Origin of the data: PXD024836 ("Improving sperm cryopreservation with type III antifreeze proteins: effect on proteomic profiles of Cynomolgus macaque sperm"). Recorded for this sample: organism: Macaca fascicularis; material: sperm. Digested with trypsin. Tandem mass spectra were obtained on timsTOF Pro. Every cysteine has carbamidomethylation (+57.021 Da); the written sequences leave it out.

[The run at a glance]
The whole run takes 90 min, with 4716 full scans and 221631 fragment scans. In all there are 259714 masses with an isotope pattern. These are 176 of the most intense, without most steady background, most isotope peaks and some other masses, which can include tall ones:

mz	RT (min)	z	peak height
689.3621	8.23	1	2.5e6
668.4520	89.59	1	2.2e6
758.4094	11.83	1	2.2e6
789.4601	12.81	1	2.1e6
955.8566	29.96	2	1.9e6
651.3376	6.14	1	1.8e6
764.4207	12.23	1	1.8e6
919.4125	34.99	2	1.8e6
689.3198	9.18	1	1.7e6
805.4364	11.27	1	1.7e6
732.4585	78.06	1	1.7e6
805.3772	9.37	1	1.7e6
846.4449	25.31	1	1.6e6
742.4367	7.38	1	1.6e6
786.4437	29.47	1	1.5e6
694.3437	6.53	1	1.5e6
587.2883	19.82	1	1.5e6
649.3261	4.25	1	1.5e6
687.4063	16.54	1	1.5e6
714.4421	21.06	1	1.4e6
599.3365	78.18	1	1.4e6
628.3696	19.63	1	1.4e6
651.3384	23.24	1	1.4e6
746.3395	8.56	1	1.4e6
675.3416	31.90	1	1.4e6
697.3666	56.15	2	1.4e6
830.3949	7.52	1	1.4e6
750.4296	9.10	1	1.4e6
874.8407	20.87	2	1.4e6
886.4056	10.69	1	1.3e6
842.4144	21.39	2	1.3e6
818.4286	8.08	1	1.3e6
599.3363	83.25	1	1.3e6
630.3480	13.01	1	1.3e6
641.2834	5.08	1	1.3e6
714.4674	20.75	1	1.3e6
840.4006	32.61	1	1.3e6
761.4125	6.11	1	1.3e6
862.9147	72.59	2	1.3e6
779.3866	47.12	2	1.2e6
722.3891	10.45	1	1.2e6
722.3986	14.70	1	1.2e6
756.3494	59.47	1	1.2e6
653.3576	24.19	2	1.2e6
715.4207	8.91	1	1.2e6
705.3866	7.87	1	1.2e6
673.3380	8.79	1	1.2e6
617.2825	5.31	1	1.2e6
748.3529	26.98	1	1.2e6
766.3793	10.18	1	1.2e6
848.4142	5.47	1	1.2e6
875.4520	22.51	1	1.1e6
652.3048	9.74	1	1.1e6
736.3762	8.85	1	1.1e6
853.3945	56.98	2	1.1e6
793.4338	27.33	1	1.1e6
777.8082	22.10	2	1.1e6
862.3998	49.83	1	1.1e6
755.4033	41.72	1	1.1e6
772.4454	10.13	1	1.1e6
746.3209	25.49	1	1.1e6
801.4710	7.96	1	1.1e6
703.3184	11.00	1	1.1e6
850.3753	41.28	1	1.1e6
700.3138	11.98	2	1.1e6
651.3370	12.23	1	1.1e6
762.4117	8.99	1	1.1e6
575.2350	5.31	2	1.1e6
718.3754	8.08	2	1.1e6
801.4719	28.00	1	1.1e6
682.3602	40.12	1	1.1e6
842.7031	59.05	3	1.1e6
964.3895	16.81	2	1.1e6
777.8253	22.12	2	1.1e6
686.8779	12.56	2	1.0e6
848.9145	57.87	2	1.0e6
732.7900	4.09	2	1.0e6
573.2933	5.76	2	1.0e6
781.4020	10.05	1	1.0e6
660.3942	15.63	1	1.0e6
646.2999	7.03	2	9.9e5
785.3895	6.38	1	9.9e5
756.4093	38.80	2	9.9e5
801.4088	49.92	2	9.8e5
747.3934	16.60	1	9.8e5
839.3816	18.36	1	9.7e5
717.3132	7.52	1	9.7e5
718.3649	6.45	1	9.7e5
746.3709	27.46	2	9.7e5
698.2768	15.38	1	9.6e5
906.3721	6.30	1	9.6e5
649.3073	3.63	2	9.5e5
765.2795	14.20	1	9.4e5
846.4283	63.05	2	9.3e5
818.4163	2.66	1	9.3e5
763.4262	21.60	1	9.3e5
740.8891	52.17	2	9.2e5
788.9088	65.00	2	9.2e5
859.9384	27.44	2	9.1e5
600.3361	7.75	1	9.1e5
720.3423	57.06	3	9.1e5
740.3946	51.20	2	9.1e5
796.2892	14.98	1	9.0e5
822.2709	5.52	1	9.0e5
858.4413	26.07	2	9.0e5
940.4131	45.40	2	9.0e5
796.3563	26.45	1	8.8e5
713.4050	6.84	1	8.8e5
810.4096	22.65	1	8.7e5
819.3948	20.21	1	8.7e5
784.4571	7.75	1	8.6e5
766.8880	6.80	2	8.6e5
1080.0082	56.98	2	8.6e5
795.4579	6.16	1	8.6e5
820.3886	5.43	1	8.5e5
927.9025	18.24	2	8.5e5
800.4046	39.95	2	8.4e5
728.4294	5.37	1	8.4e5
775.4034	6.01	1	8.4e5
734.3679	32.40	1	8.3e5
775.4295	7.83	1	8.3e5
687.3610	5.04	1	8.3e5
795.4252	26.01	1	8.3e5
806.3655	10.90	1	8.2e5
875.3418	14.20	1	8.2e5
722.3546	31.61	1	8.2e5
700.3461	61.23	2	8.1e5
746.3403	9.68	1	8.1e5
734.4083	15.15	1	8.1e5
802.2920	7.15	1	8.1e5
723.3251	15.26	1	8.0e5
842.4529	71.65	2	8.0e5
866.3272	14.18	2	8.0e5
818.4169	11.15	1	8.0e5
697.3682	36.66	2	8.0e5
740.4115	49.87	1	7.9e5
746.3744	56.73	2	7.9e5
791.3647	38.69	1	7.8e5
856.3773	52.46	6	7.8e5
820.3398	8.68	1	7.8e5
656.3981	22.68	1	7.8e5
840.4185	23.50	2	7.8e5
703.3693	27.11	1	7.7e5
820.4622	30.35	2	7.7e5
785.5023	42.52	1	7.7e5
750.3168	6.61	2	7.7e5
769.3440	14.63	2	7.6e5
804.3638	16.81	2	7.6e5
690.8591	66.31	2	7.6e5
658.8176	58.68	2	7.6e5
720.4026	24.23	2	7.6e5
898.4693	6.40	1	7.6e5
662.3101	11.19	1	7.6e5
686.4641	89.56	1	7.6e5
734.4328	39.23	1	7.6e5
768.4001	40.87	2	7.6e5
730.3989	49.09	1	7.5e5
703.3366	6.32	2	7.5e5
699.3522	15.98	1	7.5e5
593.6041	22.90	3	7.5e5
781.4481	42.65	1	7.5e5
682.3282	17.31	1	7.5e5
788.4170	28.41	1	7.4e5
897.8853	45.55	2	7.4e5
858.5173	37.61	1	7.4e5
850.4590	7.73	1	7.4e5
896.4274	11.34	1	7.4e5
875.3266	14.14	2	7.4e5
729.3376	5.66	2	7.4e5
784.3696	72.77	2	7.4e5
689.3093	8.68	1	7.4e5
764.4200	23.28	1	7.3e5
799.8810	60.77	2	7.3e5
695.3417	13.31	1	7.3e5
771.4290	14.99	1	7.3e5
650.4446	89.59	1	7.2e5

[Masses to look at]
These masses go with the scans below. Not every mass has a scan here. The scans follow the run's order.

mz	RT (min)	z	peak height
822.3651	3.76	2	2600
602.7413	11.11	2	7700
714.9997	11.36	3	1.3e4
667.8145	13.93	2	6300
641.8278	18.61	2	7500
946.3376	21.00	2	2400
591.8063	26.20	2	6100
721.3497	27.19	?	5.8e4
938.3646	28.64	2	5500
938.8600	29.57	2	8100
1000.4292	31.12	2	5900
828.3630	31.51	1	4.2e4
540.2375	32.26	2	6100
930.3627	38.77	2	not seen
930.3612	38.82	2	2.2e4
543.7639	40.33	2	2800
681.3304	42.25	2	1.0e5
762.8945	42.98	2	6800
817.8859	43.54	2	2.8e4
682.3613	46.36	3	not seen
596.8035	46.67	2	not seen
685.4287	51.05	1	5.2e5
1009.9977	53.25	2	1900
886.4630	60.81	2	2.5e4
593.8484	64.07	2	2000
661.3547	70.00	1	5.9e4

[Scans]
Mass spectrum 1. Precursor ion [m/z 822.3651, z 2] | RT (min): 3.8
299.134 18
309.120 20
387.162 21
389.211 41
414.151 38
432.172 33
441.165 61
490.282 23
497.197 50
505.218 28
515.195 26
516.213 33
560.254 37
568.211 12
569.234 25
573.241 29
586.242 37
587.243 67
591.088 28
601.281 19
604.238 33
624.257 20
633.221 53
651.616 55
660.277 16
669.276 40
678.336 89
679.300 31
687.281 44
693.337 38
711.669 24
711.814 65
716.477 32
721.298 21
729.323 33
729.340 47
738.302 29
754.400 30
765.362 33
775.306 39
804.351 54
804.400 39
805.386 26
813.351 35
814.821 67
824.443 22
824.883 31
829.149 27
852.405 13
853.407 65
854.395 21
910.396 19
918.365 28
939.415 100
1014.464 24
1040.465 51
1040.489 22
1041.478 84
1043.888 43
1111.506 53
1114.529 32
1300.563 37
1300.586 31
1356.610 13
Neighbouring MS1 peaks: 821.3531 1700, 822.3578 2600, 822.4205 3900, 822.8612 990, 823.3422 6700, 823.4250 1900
Candidates:
#1 EGTGSTATSSSSTTGGAGK (confident)
Identified fragments: 389.211 -> y5, 678.336 -> y8, 765.362 -> y9, 852.405 -> y10, 939.415 -> y11, 1040.489 -> y12, 1111.506 -> y13, 1356.610 -> y16, 729.340 -> y17++, 432.172 -> b5, 414.151 -> b5-H2O, 515.195 -> b6-H2O, 586.242 -> b7-H2O, 687.281 -> b8-H2O, 813.351 -> precursor-H2O++

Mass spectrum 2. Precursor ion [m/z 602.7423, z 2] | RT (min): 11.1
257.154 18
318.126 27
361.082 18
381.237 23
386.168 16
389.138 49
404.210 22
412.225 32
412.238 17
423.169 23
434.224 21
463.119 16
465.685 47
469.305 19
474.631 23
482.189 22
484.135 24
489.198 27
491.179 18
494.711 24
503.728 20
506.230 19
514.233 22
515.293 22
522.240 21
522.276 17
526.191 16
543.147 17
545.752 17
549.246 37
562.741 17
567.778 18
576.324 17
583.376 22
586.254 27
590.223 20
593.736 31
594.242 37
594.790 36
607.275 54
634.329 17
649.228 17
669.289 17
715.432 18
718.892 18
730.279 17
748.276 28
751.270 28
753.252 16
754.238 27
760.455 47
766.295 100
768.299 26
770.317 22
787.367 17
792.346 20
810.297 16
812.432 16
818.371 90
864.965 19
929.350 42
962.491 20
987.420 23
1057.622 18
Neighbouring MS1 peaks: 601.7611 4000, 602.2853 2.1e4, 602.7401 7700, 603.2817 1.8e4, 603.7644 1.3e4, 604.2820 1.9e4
Candidates:
#1 QFYCGDTEGK (possible)
Identified fragments: 434.224 -> y4, 549.246 -> y5, 766.295 -> y7, 929.350 -> y8, 753.252 -> b6-H2O, 754.238 -> b6-NH3, 593.736 -> precursor-H2O++, 594.242 -> precursor-NH3++

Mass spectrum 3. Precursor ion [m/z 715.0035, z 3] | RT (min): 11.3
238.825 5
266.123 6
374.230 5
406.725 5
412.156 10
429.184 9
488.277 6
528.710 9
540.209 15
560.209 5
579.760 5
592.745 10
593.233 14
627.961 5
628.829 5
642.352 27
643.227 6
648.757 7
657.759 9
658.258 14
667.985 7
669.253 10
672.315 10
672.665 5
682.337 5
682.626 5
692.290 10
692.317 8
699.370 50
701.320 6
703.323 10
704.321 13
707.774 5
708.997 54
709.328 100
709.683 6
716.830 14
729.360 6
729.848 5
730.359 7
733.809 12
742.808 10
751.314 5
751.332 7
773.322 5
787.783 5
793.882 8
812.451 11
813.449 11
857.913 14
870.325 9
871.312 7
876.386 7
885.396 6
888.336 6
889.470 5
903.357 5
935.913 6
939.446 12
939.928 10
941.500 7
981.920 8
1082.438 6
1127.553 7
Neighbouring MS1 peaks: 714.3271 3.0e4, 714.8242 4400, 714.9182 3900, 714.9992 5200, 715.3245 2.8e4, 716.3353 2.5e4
Candidates:
#1 QHYQESDKGEELGPGNVQK (confident)
Identified fragments: 374.230 -> y3, 488.277 -> y4, 642.352 -> y6, 699.370 -> y7, 812.451 -> y8, 406.725 -> y8++, 941.500 -> y9, 1127.553 -> y11, 729.360 -> y14++, 793.882 -> y15++, 857.913 -> y16++, 939.446 -> y17++, 672.315 -> y18+++, 266.123 -> b2, 429.184 -> b3, 773.322 -> b6, 888.336 -> b7, 751.332 -> b13++, 885.396 -> b16++, 682.337 -> y7-NH3, 412.156 -> b3-NH3, 540.209 -> b4-NH3, 669.253 -> b5-NH3, 870.325 -> b7-H2O, 871.312 -> b7-NH3, 528.710 -> b9-NH3++, 592.745 -> b10-H2O++, 593.233 -> b10-NH3++, 657.759 -> b11-NH3++, 742.808 -> b13-NH3++, 876.386 -> b16-H2O++, 708.997 -> precursor-H2O+++, 709.328 -> precursor-NH3+++, 658.258 -> b11-NH3++ M+1, 813.449 -> y8 M+1

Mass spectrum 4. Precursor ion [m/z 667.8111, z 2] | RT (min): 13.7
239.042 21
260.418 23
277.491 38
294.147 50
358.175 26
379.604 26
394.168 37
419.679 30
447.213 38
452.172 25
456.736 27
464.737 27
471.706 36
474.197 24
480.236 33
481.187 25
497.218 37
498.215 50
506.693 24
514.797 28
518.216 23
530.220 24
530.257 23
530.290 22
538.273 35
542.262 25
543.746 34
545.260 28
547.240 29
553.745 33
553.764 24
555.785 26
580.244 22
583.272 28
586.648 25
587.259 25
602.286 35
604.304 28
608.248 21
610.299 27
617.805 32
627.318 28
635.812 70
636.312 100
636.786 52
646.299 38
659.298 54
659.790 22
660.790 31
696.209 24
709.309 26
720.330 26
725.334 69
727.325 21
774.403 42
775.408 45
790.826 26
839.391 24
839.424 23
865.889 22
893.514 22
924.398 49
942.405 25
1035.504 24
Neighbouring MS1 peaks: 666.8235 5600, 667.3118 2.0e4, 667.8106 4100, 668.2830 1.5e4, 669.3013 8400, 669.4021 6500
Candidates:
#1 MVEHLMNSVM[Oxidation]K (probable)
Identified fragments: 294.147 -> y2, 725.334 -> y6, 602.286 -> y10++, 497.218 -> b4, 610.299 -> b5, 942.405 -> b8, 471.706 -> b8++, 530.290 -> y5-CH4SO, 419.679 -> b7-NH3++, 924.398 -> b8-H2O, 635.812 -> precursor-CH4SO++, 659.298 -> precursor-NH3++, 636.312 -> precursor-CH4SO++ M+1

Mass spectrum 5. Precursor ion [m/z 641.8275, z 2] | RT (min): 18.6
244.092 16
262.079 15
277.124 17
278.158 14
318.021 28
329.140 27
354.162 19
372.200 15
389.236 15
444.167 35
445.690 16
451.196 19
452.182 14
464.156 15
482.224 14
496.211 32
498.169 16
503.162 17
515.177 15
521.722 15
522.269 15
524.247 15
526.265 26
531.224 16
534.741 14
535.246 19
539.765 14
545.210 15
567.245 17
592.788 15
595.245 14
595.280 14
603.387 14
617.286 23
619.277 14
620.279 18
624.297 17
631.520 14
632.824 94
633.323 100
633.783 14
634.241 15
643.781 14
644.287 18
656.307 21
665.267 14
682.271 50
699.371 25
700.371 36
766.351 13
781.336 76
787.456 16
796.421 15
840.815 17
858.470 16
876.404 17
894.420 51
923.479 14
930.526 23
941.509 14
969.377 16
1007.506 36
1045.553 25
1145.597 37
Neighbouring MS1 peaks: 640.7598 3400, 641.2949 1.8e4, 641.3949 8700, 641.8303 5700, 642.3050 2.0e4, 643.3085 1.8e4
Candidates:
#1 HTDAAADVLLEK (confident)
Identified fragments: 389.236 -> y3, 787.456 -> y7, 1145.597 -> y11, 496.211 -> b5, 567.245 -> b6, 682.271 -> b7, 781.336 -> b8, 894.420 -> b9, 1007.506 -> b10, 876.404 -> b9-H2O, 632.824 -> precursor-H2O++, 633.323 -> precursor-NH3++, 329.140 -> int DAAA

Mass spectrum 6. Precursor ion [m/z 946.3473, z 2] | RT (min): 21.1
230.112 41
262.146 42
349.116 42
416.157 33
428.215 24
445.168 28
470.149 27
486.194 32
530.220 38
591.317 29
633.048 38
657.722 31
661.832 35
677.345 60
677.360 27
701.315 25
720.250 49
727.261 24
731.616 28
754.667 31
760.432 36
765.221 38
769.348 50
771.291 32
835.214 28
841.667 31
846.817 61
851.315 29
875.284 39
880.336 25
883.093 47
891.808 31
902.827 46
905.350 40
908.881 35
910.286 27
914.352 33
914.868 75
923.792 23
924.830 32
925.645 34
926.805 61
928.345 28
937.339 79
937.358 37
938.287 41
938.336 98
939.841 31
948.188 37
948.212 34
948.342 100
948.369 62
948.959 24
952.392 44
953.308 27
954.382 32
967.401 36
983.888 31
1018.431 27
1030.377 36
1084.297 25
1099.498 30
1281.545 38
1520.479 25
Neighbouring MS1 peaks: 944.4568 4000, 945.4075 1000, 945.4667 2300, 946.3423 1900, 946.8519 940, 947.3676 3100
Candidates:
#1 SNM[Oxidation]M[Oxidation]DWECESTNISR (probable)
Identified fragments: 262.146 -> y2, 677.360 -> y6, 1281.545 -> y10, 349.116 -> b3, 937.358 -> precursor-H2O++

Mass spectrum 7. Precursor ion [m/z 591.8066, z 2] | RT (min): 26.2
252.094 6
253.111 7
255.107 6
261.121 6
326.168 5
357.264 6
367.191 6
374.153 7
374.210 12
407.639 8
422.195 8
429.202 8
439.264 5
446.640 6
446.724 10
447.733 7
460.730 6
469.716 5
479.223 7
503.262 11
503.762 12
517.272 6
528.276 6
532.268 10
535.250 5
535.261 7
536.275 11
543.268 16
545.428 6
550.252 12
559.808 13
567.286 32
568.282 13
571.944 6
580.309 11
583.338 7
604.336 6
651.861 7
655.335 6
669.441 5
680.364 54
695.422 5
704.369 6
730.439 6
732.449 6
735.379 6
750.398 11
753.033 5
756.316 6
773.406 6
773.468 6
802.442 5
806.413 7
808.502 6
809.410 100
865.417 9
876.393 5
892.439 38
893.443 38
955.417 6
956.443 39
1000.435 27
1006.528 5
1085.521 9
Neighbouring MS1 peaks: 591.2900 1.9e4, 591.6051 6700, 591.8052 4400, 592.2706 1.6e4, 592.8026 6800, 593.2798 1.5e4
Candidates:
#1 ILM[Oxidation]ELQTYR (confident)
Identified fragments: 567.286 -> y4, 680.364 -> y5, 809.410 -> y6, 956.443 -> y7, 535.261 -> y8++, 374.210 -> b3, 503.262 -> b4, 422.195 -> y3-NH3, 550.252 -> y4-NH3, 469.716 -> y7-H2O++, 559.808 -> precursor-CH4SO++

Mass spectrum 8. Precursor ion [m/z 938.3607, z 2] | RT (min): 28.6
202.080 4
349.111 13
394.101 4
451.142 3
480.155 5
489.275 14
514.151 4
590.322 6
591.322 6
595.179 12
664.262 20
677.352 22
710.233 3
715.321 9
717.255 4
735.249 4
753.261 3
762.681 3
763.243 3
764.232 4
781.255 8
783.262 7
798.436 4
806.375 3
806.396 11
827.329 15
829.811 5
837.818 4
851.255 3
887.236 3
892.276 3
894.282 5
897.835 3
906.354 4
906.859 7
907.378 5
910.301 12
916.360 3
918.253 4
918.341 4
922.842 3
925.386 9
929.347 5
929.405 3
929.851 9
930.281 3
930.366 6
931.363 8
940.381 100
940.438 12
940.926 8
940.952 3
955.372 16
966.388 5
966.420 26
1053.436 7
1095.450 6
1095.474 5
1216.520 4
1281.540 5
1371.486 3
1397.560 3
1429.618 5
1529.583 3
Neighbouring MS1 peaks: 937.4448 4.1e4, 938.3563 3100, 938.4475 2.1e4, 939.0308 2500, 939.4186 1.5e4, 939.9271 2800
Relative to scan 6, the neutral mass is about 15.97 Da lighter. The peaks in common include that scan's b3, y6 and y10.
Candidates:
#1 SNM[Oxidation]MDWECESTNISR (probable)
#2 SNMM[Oxidation]DWECESTNISR (unlikely)
Positional isomers that this scan does not fully resolve.
Identified fragments (top candidate): 489.275 -> y4, 590.322 -> y5, 677.352 -> y6, 806.396 -> y7, 966.420 -> y8, 1095.474 -> y9, 1281.540 -> y10, 837.818 -> y13++, 202.080 -> b2, 349.111 -> b3, 480.155 -> b4, 595.179 -> b5, 781.255 -> b6, 910.301 -> b7, 717.255 -> b6-CH4SO, 763.243 -> b6-H2O, 764.232 -> b6-NH3, 892.276 -> b7-H2O, 753.261 -> a6, 929.347 -> precursor-H2O++, 929.851 -> precursor-NH3++

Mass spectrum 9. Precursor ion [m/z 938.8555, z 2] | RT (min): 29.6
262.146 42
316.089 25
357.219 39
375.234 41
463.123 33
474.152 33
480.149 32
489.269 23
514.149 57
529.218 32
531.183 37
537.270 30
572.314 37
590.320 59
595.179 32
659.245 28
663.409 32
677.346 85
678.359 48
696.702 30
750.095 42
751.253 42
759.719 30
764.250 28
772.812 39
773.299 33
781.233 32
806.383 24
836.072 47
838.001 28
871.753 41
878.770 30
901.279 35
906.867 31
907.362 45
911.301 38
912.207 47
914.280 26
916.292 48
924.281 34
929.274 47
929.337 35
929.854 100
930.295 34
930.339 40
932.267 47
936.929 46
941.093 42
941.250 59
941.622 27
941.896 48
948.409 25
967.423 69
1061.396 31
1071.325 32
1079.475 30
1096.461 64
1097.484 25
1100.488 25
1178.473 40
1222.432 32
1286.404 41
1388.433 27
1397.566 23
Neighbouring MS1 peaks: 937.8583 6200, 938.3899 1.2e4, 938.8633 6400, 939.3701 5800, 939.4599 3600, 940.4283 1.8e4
Candidates: no confident match

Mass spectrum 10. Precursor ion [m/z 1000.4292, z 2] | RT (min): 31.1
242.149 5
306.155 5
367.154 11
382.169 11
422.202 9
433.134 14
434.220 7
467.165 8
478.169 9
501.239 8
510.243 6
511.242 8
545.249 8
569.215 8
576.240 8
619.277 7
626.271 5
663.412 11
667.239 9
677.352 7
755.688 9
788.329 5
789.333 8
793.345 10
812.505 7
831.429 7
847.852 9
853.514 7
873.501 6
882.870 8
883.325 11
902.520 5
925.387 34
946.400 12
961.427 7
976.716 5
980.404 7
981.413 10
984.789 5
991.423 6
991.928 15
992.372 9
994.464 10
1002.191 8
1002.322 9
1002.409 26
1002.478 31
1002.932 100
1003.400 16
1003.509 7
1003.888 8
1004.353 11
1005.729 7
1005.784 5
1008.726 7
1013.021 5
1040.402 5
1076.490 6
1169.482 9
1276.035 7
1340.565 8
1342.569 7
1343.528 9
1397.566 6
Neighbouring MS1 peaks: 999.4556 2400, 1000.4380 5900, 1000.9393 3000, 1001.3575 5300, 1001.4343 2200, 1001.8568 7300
Candidates:
#1 LSSEQLSSQDHYDFGMR (probable)
Identified fragments: 306.155 -> y2, 510.243 -> y4, 788.329 -> y6, 925.387 -> y7, 545.249 -> b5, 847.852 -> b15++, 991.423 -> precursor-H2O++, 991.928 -> precursor-NH3++

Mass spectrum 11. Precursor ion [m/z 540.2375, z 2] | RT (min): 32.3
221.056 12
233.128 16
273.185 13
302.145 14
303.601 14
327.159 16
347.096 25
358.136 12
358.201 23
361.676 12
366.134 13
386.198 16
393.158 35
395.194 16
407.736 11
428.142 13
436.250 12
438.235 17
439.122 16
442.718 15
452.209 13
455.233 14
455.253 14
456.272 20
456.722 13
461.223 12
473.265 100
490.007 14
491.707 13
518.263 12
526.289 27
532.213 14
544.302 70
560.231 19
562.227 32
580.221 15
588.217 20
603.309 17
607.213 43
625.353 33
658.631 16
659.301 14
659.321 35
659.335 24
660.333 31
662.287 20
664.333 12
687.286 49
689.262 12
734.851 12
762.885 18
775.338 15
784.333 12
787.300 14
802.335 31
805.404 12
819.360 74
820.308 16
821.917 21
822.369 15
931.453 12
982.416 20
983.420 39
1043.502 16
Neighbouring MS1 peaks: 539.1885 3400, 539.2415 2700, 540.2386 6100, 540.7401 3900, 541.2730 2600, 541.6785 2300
Candidates:
#1 PYCDAPTQK (confident)
Identified fragments: 473.265 -> y4, 544.302 -> y5, 659.335 -> y6, 819.360 -> y7, 982.416 -> y8, 491.707 -> y8++, 607.213 -> b5, 358.201 -> y3-H2O, 455.253 -> y4-H2O, 526.289 -> y5-H2O, 802.335 -> y7-NH3, 787.300 -> b7-H2O, 233.128 -> a2, 393.158 -> a3, 347.096 -> int CDA, 439.122 -> int YCD

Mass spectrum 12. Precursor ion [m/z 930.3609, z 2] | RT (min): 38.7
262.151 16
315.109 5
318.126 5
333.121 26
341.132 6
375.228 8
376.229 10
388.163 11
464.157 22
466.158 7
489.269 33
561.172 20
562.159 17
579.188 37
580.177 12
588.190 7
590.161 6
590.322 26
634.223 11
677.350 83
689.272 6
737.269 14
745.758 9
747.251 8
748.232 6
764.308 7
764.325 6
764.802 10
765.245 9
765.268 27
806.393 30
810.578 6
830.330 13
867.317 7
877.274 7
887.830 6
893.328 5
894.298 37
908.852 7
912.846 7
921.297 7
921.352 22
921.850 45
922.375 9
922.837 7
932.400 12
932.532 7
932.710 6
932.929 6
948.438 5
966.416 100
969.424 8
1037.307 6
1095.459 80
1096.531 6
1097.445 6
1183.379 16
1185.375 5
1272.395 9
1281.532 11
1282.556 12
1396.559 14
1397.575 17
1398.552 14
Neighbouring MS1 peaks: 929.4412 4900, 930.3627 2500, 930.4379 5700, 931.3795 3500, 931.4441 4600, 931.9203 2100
Against scan 8, this peptide measures about 16.00 Da lighter. The peaks in common include that scan's y4, y5, y6, y7, y8, y9 and y10. Shifted by that mass: that scan's b4 to 464.157, b5 to 579.188, b6 to 765.268, b7 to 894.298.
Candidates:
#1 SNMMDWECESTNISR (confident)
Identified fragments: 262.151 -> y2, 375.228 -> y3, 489.269 -> y4, 590.322 -> y5, 677.350 -> y6, 806.393 -> y7, 966.416 -> y8, 1095.459 -> y9, 1281.532 -> y10, 1396.559 -> y11, 764.308 -> y12++, 333.121 -> b3, 464.157 -> b4, 579.188 -> b5, 765.268 -> b6, 894.298 -> b7, 1183.379 -> b9, 948.438 -> y8-H2O, 315.109 -> b3-H2O, 561.172 -> b5-H2O, 562.159 -> b5-NH3, 747.251 -> b6-H2O, 748.232 -> b6-NH3, 877.274 -> b7-NH3, 1037.307 -> b8-NH3, 737.269 -> a6, 921.352 -> precursor-H2O++, 921.850 -> precursor-NH3++, 318.126 -> int EST

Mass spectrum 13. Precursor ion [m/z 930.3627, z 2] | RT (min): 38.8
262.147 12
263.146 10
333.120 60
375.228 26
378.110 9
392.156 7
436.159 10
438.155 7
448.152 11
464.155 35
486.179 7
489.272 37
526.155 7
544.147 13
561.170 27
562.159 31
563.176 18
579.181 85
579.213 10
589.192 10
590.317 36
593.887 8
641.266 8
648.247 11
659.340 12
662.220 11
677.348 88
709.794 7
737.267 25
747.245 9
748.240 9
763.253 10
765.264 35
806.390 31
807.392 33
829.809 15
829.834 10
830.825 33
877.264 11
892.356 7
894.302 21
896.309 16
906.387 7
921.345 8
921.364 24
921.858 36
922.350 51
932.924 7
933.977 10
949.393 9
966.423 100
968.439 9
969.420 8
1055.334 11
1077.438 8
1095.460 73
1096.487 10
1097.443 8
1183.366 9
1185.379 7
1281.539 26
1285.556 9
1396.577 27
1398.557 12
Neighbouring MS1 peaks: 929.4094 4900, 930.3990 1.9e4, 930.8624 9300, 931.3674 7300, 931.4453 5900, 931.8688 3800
Same precursor as scan 12 and at about the same time. Recurring here: scan 12's y4, y5, y6, y7, y8, y9, y10 and y11.
Candidates:
#1 SNMMDWECESTNISR (confident)
Identified fragments: 262.147 -> y2, 375.228 -> y3, 489.272 -> y4, 590.317 -> y5, 677.348 -> y6, 806.390 -> y7, 966.423 -> y8, 1095.460 -> y9, 1281.539 -> y10, 641.266 -> y10++, 1396.577 -> y11, 829.834 -> y13++, 333.120 -> b3, 464.155 -> b4, 579.181 -> b5, 765.264 -> b6, 894.302 -> b7, 1183.366 -> b9, 659.340 -> y6-H2O, 949.393 -> y8-NH3, 1077.438 -> y9-H2O, 561.170 -> b5-H2O, 562.159 -> b5-NH3, 747.245 -> b6-H2O, 748.240 -> b6-NH3, 877.264 -> b7-NH3, 737.267 -> a6, 921.364 -> precursor-H2O++, 921.858 -> precursor-NH3++, 378.110 -> int MMD

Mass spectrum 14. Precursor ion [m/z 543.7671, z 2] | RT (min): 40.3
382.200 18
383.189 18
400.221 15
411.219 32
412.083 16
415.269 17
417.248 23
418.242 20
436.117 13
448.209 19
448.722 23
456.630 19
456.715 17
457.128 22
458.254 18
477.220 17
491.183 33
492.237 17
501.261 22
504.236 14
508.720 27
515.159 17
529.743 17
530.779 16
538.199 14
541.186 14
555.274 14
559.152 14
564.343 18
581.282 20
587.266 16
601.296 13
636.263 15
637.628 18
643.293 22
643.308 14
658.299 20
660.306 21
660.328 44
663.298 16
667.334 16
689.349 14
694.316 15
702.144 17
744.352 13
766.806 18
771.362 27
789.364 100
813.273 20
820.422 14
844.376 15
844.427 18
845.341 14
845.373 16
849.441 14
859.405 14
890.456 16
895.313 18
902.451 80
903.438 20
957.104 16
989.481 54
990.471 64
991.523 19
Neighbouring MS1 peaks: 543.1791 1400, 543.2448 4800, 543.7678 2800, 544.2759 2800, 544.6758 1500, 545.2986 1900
Candidates:
#1 PSLEQDLER (confident)
Identified fragments: 417.248 -> y3, 660.328 -> y5, 789.364 -> y6, 902.451 -> y7, 989.481 -> y8, 555.274 -> b5, 400.221 -> y3-NH3, 643.308 -> y5-NH3, 771.362 -> y6-H2O

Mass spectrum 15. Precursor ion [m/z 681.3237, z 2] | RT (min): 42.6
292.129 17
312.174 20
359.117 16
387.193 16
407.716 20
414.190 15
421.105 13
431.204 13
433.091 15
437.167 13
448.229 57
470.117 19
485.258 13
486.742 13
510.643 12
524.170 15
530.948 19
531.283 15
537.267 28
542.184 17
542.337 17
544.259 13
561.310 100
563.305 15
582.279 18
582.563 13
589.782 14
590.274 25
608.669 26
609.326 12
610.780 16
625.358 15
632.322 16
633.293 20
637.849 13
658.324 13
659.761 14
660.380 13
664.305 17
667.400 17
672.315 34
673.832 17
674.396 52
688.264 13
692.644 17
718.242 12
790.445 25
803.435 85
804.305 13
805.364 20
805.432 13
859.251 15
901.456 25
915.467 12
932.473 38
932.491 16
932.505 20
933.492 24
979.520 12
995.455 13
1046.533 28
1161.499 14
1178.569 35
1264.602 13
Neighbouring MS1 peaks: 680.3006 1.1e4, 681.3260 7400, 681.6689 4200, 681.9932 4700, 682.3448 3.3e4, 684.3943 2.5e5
Candidates:
#1 PSMNEELICLR (confident)
Identified fragments: 448.229 -> y3, 561.310 -> y4, 674.396 -> y5, 803.435 -> y6, 932.491 -> y7, 1046.533 -> y8, 1264.602 -> y10, 688.264 -> b6, 431.204 -> y3-NH3, 915.467 -> y7-NH3, 542.184 -> b5-NH3, 672.315 -> precursor-H2O++, 485.258 -> int EELI

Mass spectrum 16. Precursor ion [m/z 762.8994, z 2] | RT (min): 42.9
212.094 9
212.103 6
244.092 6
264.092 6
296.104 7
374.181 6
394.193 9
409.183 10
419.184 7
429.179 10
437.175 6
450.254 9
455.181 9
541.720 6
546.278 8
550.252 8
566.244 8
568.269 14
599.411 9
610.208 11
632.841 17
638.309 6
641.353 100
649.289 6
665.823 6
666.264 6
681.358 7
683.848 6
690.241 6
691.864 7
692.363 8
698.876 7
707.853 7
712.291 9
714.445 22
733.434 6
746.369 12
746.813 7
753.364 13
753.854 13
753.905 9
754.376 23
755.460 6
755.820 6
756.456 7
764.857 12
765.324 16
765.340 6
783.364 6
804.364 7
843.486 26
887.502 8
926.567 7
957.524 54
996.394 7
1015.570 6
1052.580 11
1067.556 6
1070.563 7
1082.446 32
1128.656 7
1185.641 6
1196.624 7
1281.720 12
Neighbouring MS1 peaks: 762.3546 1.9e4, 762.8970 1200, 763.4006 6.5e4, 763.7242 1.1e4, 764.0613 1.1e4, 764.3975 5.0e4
Candidates:
#1 ENPNLNEDVVLIR (probable)
Identified fragments: 599.411 -> y5, 714.445 -> y6, 843.486 -> y7, 957.524 -> y8, 1281.720 -> y11, 641.353 -> y11++, 244.092 -> b2, 455.181 -> b4, 568.269 -> b5, 632.841 -> y11-NH3++, 437.175 -> b4-H2O, 550.252 -> b5-H2O, 753.905 -> precursor-H2O++, 754.376 -> precursor-NH3++

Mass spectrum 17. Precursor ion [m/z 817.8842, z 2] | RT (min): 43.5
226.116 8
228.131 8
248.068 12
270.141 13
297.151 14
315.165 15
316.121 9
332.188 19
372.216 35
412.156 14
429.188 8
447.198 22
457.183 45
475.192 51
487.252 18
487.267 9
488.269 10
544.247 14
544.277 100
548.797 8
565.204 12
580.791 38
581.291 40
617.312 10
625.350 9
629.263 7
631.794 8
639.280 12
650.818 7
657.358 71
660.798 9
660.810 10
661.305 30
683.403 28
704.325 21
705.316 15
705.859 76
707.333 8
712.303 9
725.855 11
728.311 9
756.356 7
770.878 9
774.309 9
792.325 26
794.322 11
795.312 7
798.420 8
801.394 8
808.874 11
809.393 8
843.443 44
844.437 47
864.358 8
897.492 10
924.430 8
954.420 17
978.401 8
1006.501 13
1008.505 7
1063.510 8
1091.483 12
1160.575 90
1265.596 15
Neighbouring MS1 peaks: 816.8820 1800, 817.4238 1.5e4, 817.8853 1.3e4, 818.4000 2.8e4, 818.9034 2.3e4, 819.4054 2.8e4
Candidates:
#1 GGLSCPGYWLGPGASR (confident)
Identified fragments: 487.267 -> y5, 544.277 -> y6, 657.358 -> y7, 843.443 -> y8, 1006.501 -> y9, 1063.510 -> y10, 1160.575 -> y11, 580.791 -> y11++, 660.810 -> y12++, 704.325 -> y13++, 228.131 -> b3, 315.165 -> b4, 475.192 -> b5, 629.263 -> b7, 792.325 -> b8, 978.401 -> b9, 1091.483 -> b10, 297.151 -> b4-H2O, 457.183 -> b5-H2O, 774.309 -> b8-H2O, 447.198 -> a5, 808.874 -> precursor-H2O++, 226.116 -> int PGA, 248.068 -> int SC, 581.291 -> y11++ M+1

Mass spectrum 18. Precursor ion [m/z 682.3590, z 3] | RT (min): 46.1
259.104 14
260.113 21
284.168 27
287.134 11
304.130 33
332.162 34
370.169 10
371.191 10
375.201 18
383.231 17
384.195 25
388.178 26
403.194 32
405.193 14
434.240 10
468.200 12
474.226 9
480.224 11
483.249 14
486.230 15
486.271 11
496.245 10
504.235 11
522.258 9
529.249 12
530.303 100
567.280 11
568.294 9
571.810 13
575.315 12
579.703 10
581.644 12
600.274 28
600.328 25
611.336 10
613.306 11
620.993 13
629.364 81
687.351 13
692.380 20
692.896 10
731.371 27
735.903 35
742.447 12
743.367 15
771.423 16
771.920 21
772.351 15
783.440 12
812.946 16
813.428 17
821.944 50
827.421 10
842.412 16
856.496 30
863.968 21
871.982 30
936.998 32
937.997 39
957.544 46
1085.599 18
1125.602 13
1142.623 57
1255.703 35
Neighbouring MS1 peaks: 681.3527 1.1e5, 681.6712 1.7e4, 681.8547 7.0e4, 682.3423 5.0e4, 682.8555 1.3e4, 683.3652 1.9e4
Candidates:
#1 TAMVTASQLGQTNLVFVHK (confident)
Identified fragments: 284.168 -> y2, 383.231 -> y3, 530.303 -> y4, 629.364 -> y5, 742.447 -> y6, 856.496 -> y7, 957.544 -> y8, 1085.599 -> y9, 1142.623 -> y10, 571.810 -> y10++, 1255.703 -> y11, 692.380 -> y12++, 735.903 -> y13++, 771.423 -> y14++, 821.944 -> y15++, 936.998 -> y17++, 304.130 -> b3, 403.194 -> b4, 504.235 -> b5, 1125.602 -> y10-NH3, 812.946 -> y15-H2O++, 813.428 -> y15-NH3++, 486.230 -> b5-H2O, 772.351 -> b8-H2O, 375.201 -> a4, 287.134 -> int ASQ, 332.162 -> int MVT, 388.178 -> int TASQ, 771.920 -> y14++ M+1

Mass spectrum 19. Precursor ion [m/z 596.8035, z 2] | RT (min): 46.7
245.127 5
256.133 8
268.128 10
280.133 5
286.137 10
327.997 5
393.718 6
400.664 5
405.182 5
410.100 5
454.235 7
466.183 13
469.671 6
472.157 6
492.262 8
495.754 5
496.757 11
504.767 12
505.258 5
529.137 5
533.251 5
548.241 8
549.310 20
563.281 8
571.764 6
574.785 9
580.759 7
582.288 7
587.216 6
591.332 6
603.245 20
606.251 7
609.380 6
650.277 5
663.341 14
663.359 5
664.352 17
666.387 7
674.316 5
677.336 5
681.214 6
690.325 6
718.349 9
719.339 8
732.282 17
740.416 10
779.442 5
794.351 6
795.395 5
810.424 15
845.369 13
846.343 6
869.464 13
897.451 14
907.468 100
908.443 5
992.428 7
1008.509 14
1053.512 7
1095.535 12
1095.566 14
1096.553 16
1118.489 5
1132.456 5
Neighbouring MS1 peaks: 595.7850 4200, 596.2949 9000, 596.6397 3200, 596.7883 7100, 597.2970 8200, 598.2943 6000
Candidates:
#1 PSTPFNNLFR (confident)
Identified fragments: 549.310 -> y4, 663.359 -> y5, 810.424 -> y6, 907.468 -> y7, 454.235 -> y7++, 1008.509 -> y8, 504.767 -> y8++, 1095.566 -> y9, 286.137 -> b3, 495.754 -> y8-H2O++, 268.128 -> b3-H2O

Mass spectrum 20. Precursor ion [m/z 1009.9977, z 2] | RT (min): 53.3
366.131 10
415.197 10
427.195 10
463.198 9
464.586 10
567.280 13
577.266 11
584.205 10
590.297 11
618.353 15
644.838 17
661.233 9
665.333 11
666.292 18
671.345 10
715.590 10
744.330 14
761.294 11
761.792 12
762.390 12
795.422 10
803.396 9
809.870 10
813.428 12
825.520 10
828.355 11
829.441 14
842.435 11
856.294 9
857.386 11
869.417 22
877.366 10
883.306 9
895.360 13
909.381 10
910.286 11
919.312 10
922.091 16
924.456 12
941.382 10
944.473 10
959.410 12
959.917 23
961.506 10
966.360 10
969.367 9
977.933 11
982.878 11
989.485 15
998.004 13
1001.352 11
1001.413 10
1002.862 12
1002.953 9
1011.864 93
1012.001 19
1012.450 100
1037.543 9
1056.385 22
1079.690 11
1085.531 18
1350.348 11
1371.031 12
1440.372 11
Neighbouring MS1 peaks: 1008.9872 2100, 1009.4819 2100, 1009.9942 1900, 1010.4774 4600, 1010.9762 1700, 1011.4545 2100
Candidates: unknown

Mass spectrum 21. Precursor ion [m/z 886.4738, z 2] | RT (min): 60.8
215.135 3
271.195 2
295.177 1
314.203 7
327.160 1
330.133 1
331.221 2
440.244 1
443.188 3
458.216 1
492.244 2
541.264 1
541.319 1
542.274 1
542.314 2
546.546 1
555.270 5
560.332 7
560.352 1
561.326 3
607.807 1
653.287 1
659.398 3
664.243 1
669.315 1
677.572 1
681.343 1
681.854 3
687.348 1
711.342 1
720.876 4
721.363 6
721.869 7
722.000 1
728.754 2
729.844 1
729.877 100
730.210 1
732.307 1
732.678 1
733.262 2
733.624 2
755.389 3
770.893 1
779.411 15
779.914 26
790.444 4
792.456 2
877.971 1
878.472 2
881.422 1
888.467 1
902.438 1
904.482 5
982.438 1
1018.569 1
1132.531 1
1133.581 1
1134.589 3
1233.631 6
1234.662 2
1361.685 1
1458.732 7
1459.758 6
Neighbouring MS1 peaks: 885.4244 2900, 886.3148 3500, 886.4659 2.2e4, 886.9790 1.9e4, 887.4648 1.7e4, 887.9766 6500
Candidates:
#1 TIVPQTDLNMVTQLAK (confident)
Identified fragments: 560.332 -> y5, 659.398 -> y6, 790.444 -> y7, 904.482 -> y8, 1233.631 -> y11, 1361.685 -> y12, 681.343 -> y12++, 1458.732 -> y13, 729.877 -> y13++, 779.411 -> y14++, 215.135 -> b2, 314.203 -> b3, 755.389 -> b7, 542.314 -> y5-H2O, 720.876 -> y13-H2O++, 721.363 -> y13-NH3++, 770.893 -> y14-NH3++, 877.971 -> precursor-NH3++, 327.160 -> int PQT, 458.216 -> int QTDL, 555.270 -> int PQTDL, 669.315 -> int PQTDLN, 721.869 -> y13-NH3++ M+1, 779.914 -> y14++ M+1, 878.472 -> precursor-NH3++ M+1

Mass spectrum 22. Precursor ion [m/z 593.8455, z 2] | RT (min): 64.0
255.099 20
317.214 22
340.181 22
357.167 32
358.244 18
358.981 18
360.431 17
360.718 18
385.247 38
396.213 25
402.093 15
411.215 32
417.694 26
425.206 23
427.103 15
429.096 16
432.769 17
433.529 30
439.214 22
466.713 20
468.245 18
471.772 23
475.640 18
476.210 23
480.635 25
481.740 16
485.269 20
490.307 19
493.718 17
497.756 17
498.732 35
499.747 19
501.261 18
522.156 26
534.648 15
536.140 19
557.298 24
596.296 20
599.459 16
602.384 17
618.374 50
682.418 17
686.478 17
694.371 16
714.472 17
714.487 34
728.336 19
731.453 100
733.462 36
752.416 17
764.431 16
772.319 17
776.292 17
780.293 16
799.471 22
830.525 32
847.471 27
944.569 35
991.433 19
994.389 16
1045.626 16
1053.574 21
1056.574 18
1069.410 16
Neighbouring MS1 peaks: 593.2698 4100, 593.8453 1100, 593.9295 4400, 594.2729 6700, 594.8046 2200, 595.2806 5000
Candidates:
#1 LENVISALLSK (likely)
Identified fragments: 618.374 -> y6, 731.453 -> y7, 830.525 -> y8, 944.569 -> y9, 1056.574 -> y10-NH3, 439.214 -> b4-NH3

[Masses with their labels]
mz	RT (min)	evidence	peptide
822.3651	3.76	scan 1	EGTGSTATSSSSTTGGAGK
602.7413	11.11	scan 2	QFYCGDTEGK (only a guess)
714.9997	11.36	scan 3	QHYQESDKGEELGPGNVQK
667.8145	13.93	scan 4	MVEHLMNSVM[Oxidation]K
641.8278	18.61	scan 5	HTDAAADVLLEK
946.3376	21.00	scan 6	SNM[Oxidation]M[Oxidation]DWECESTNISR
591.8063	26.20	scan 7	ILM[Oxidation]ELQTYR
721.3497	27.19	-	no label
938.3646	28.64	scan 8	SNM[Oxidation]MDWECESTNISR (site uncertain)
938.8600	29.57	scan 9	no label
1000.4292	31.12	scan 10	LSSEQLSSQDHYDFGMR
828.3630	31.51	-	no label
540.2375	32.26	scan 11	PYCDAPTQK
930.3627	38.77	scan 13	SNMMDWECESTNISR
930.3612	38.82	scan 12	SNMMDWECESTNISR
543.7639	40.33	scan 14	PSLEQDLER
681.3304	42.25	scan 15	PSMNEELICLR
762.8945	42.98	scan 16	ENPNLNEDVVLIR
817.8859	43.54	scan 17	GGLSCPGYWLGPGASR
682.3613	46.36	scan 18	TAMVTASQLGQTNLVFVHK
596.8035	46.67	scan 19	PSTPFNNLFR
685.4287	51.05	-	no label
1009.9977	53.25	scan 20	no label
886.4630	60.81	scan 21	TIVPQTDLNMVTQLAK
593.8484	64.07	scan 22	LENVISALLSK (uncertain)
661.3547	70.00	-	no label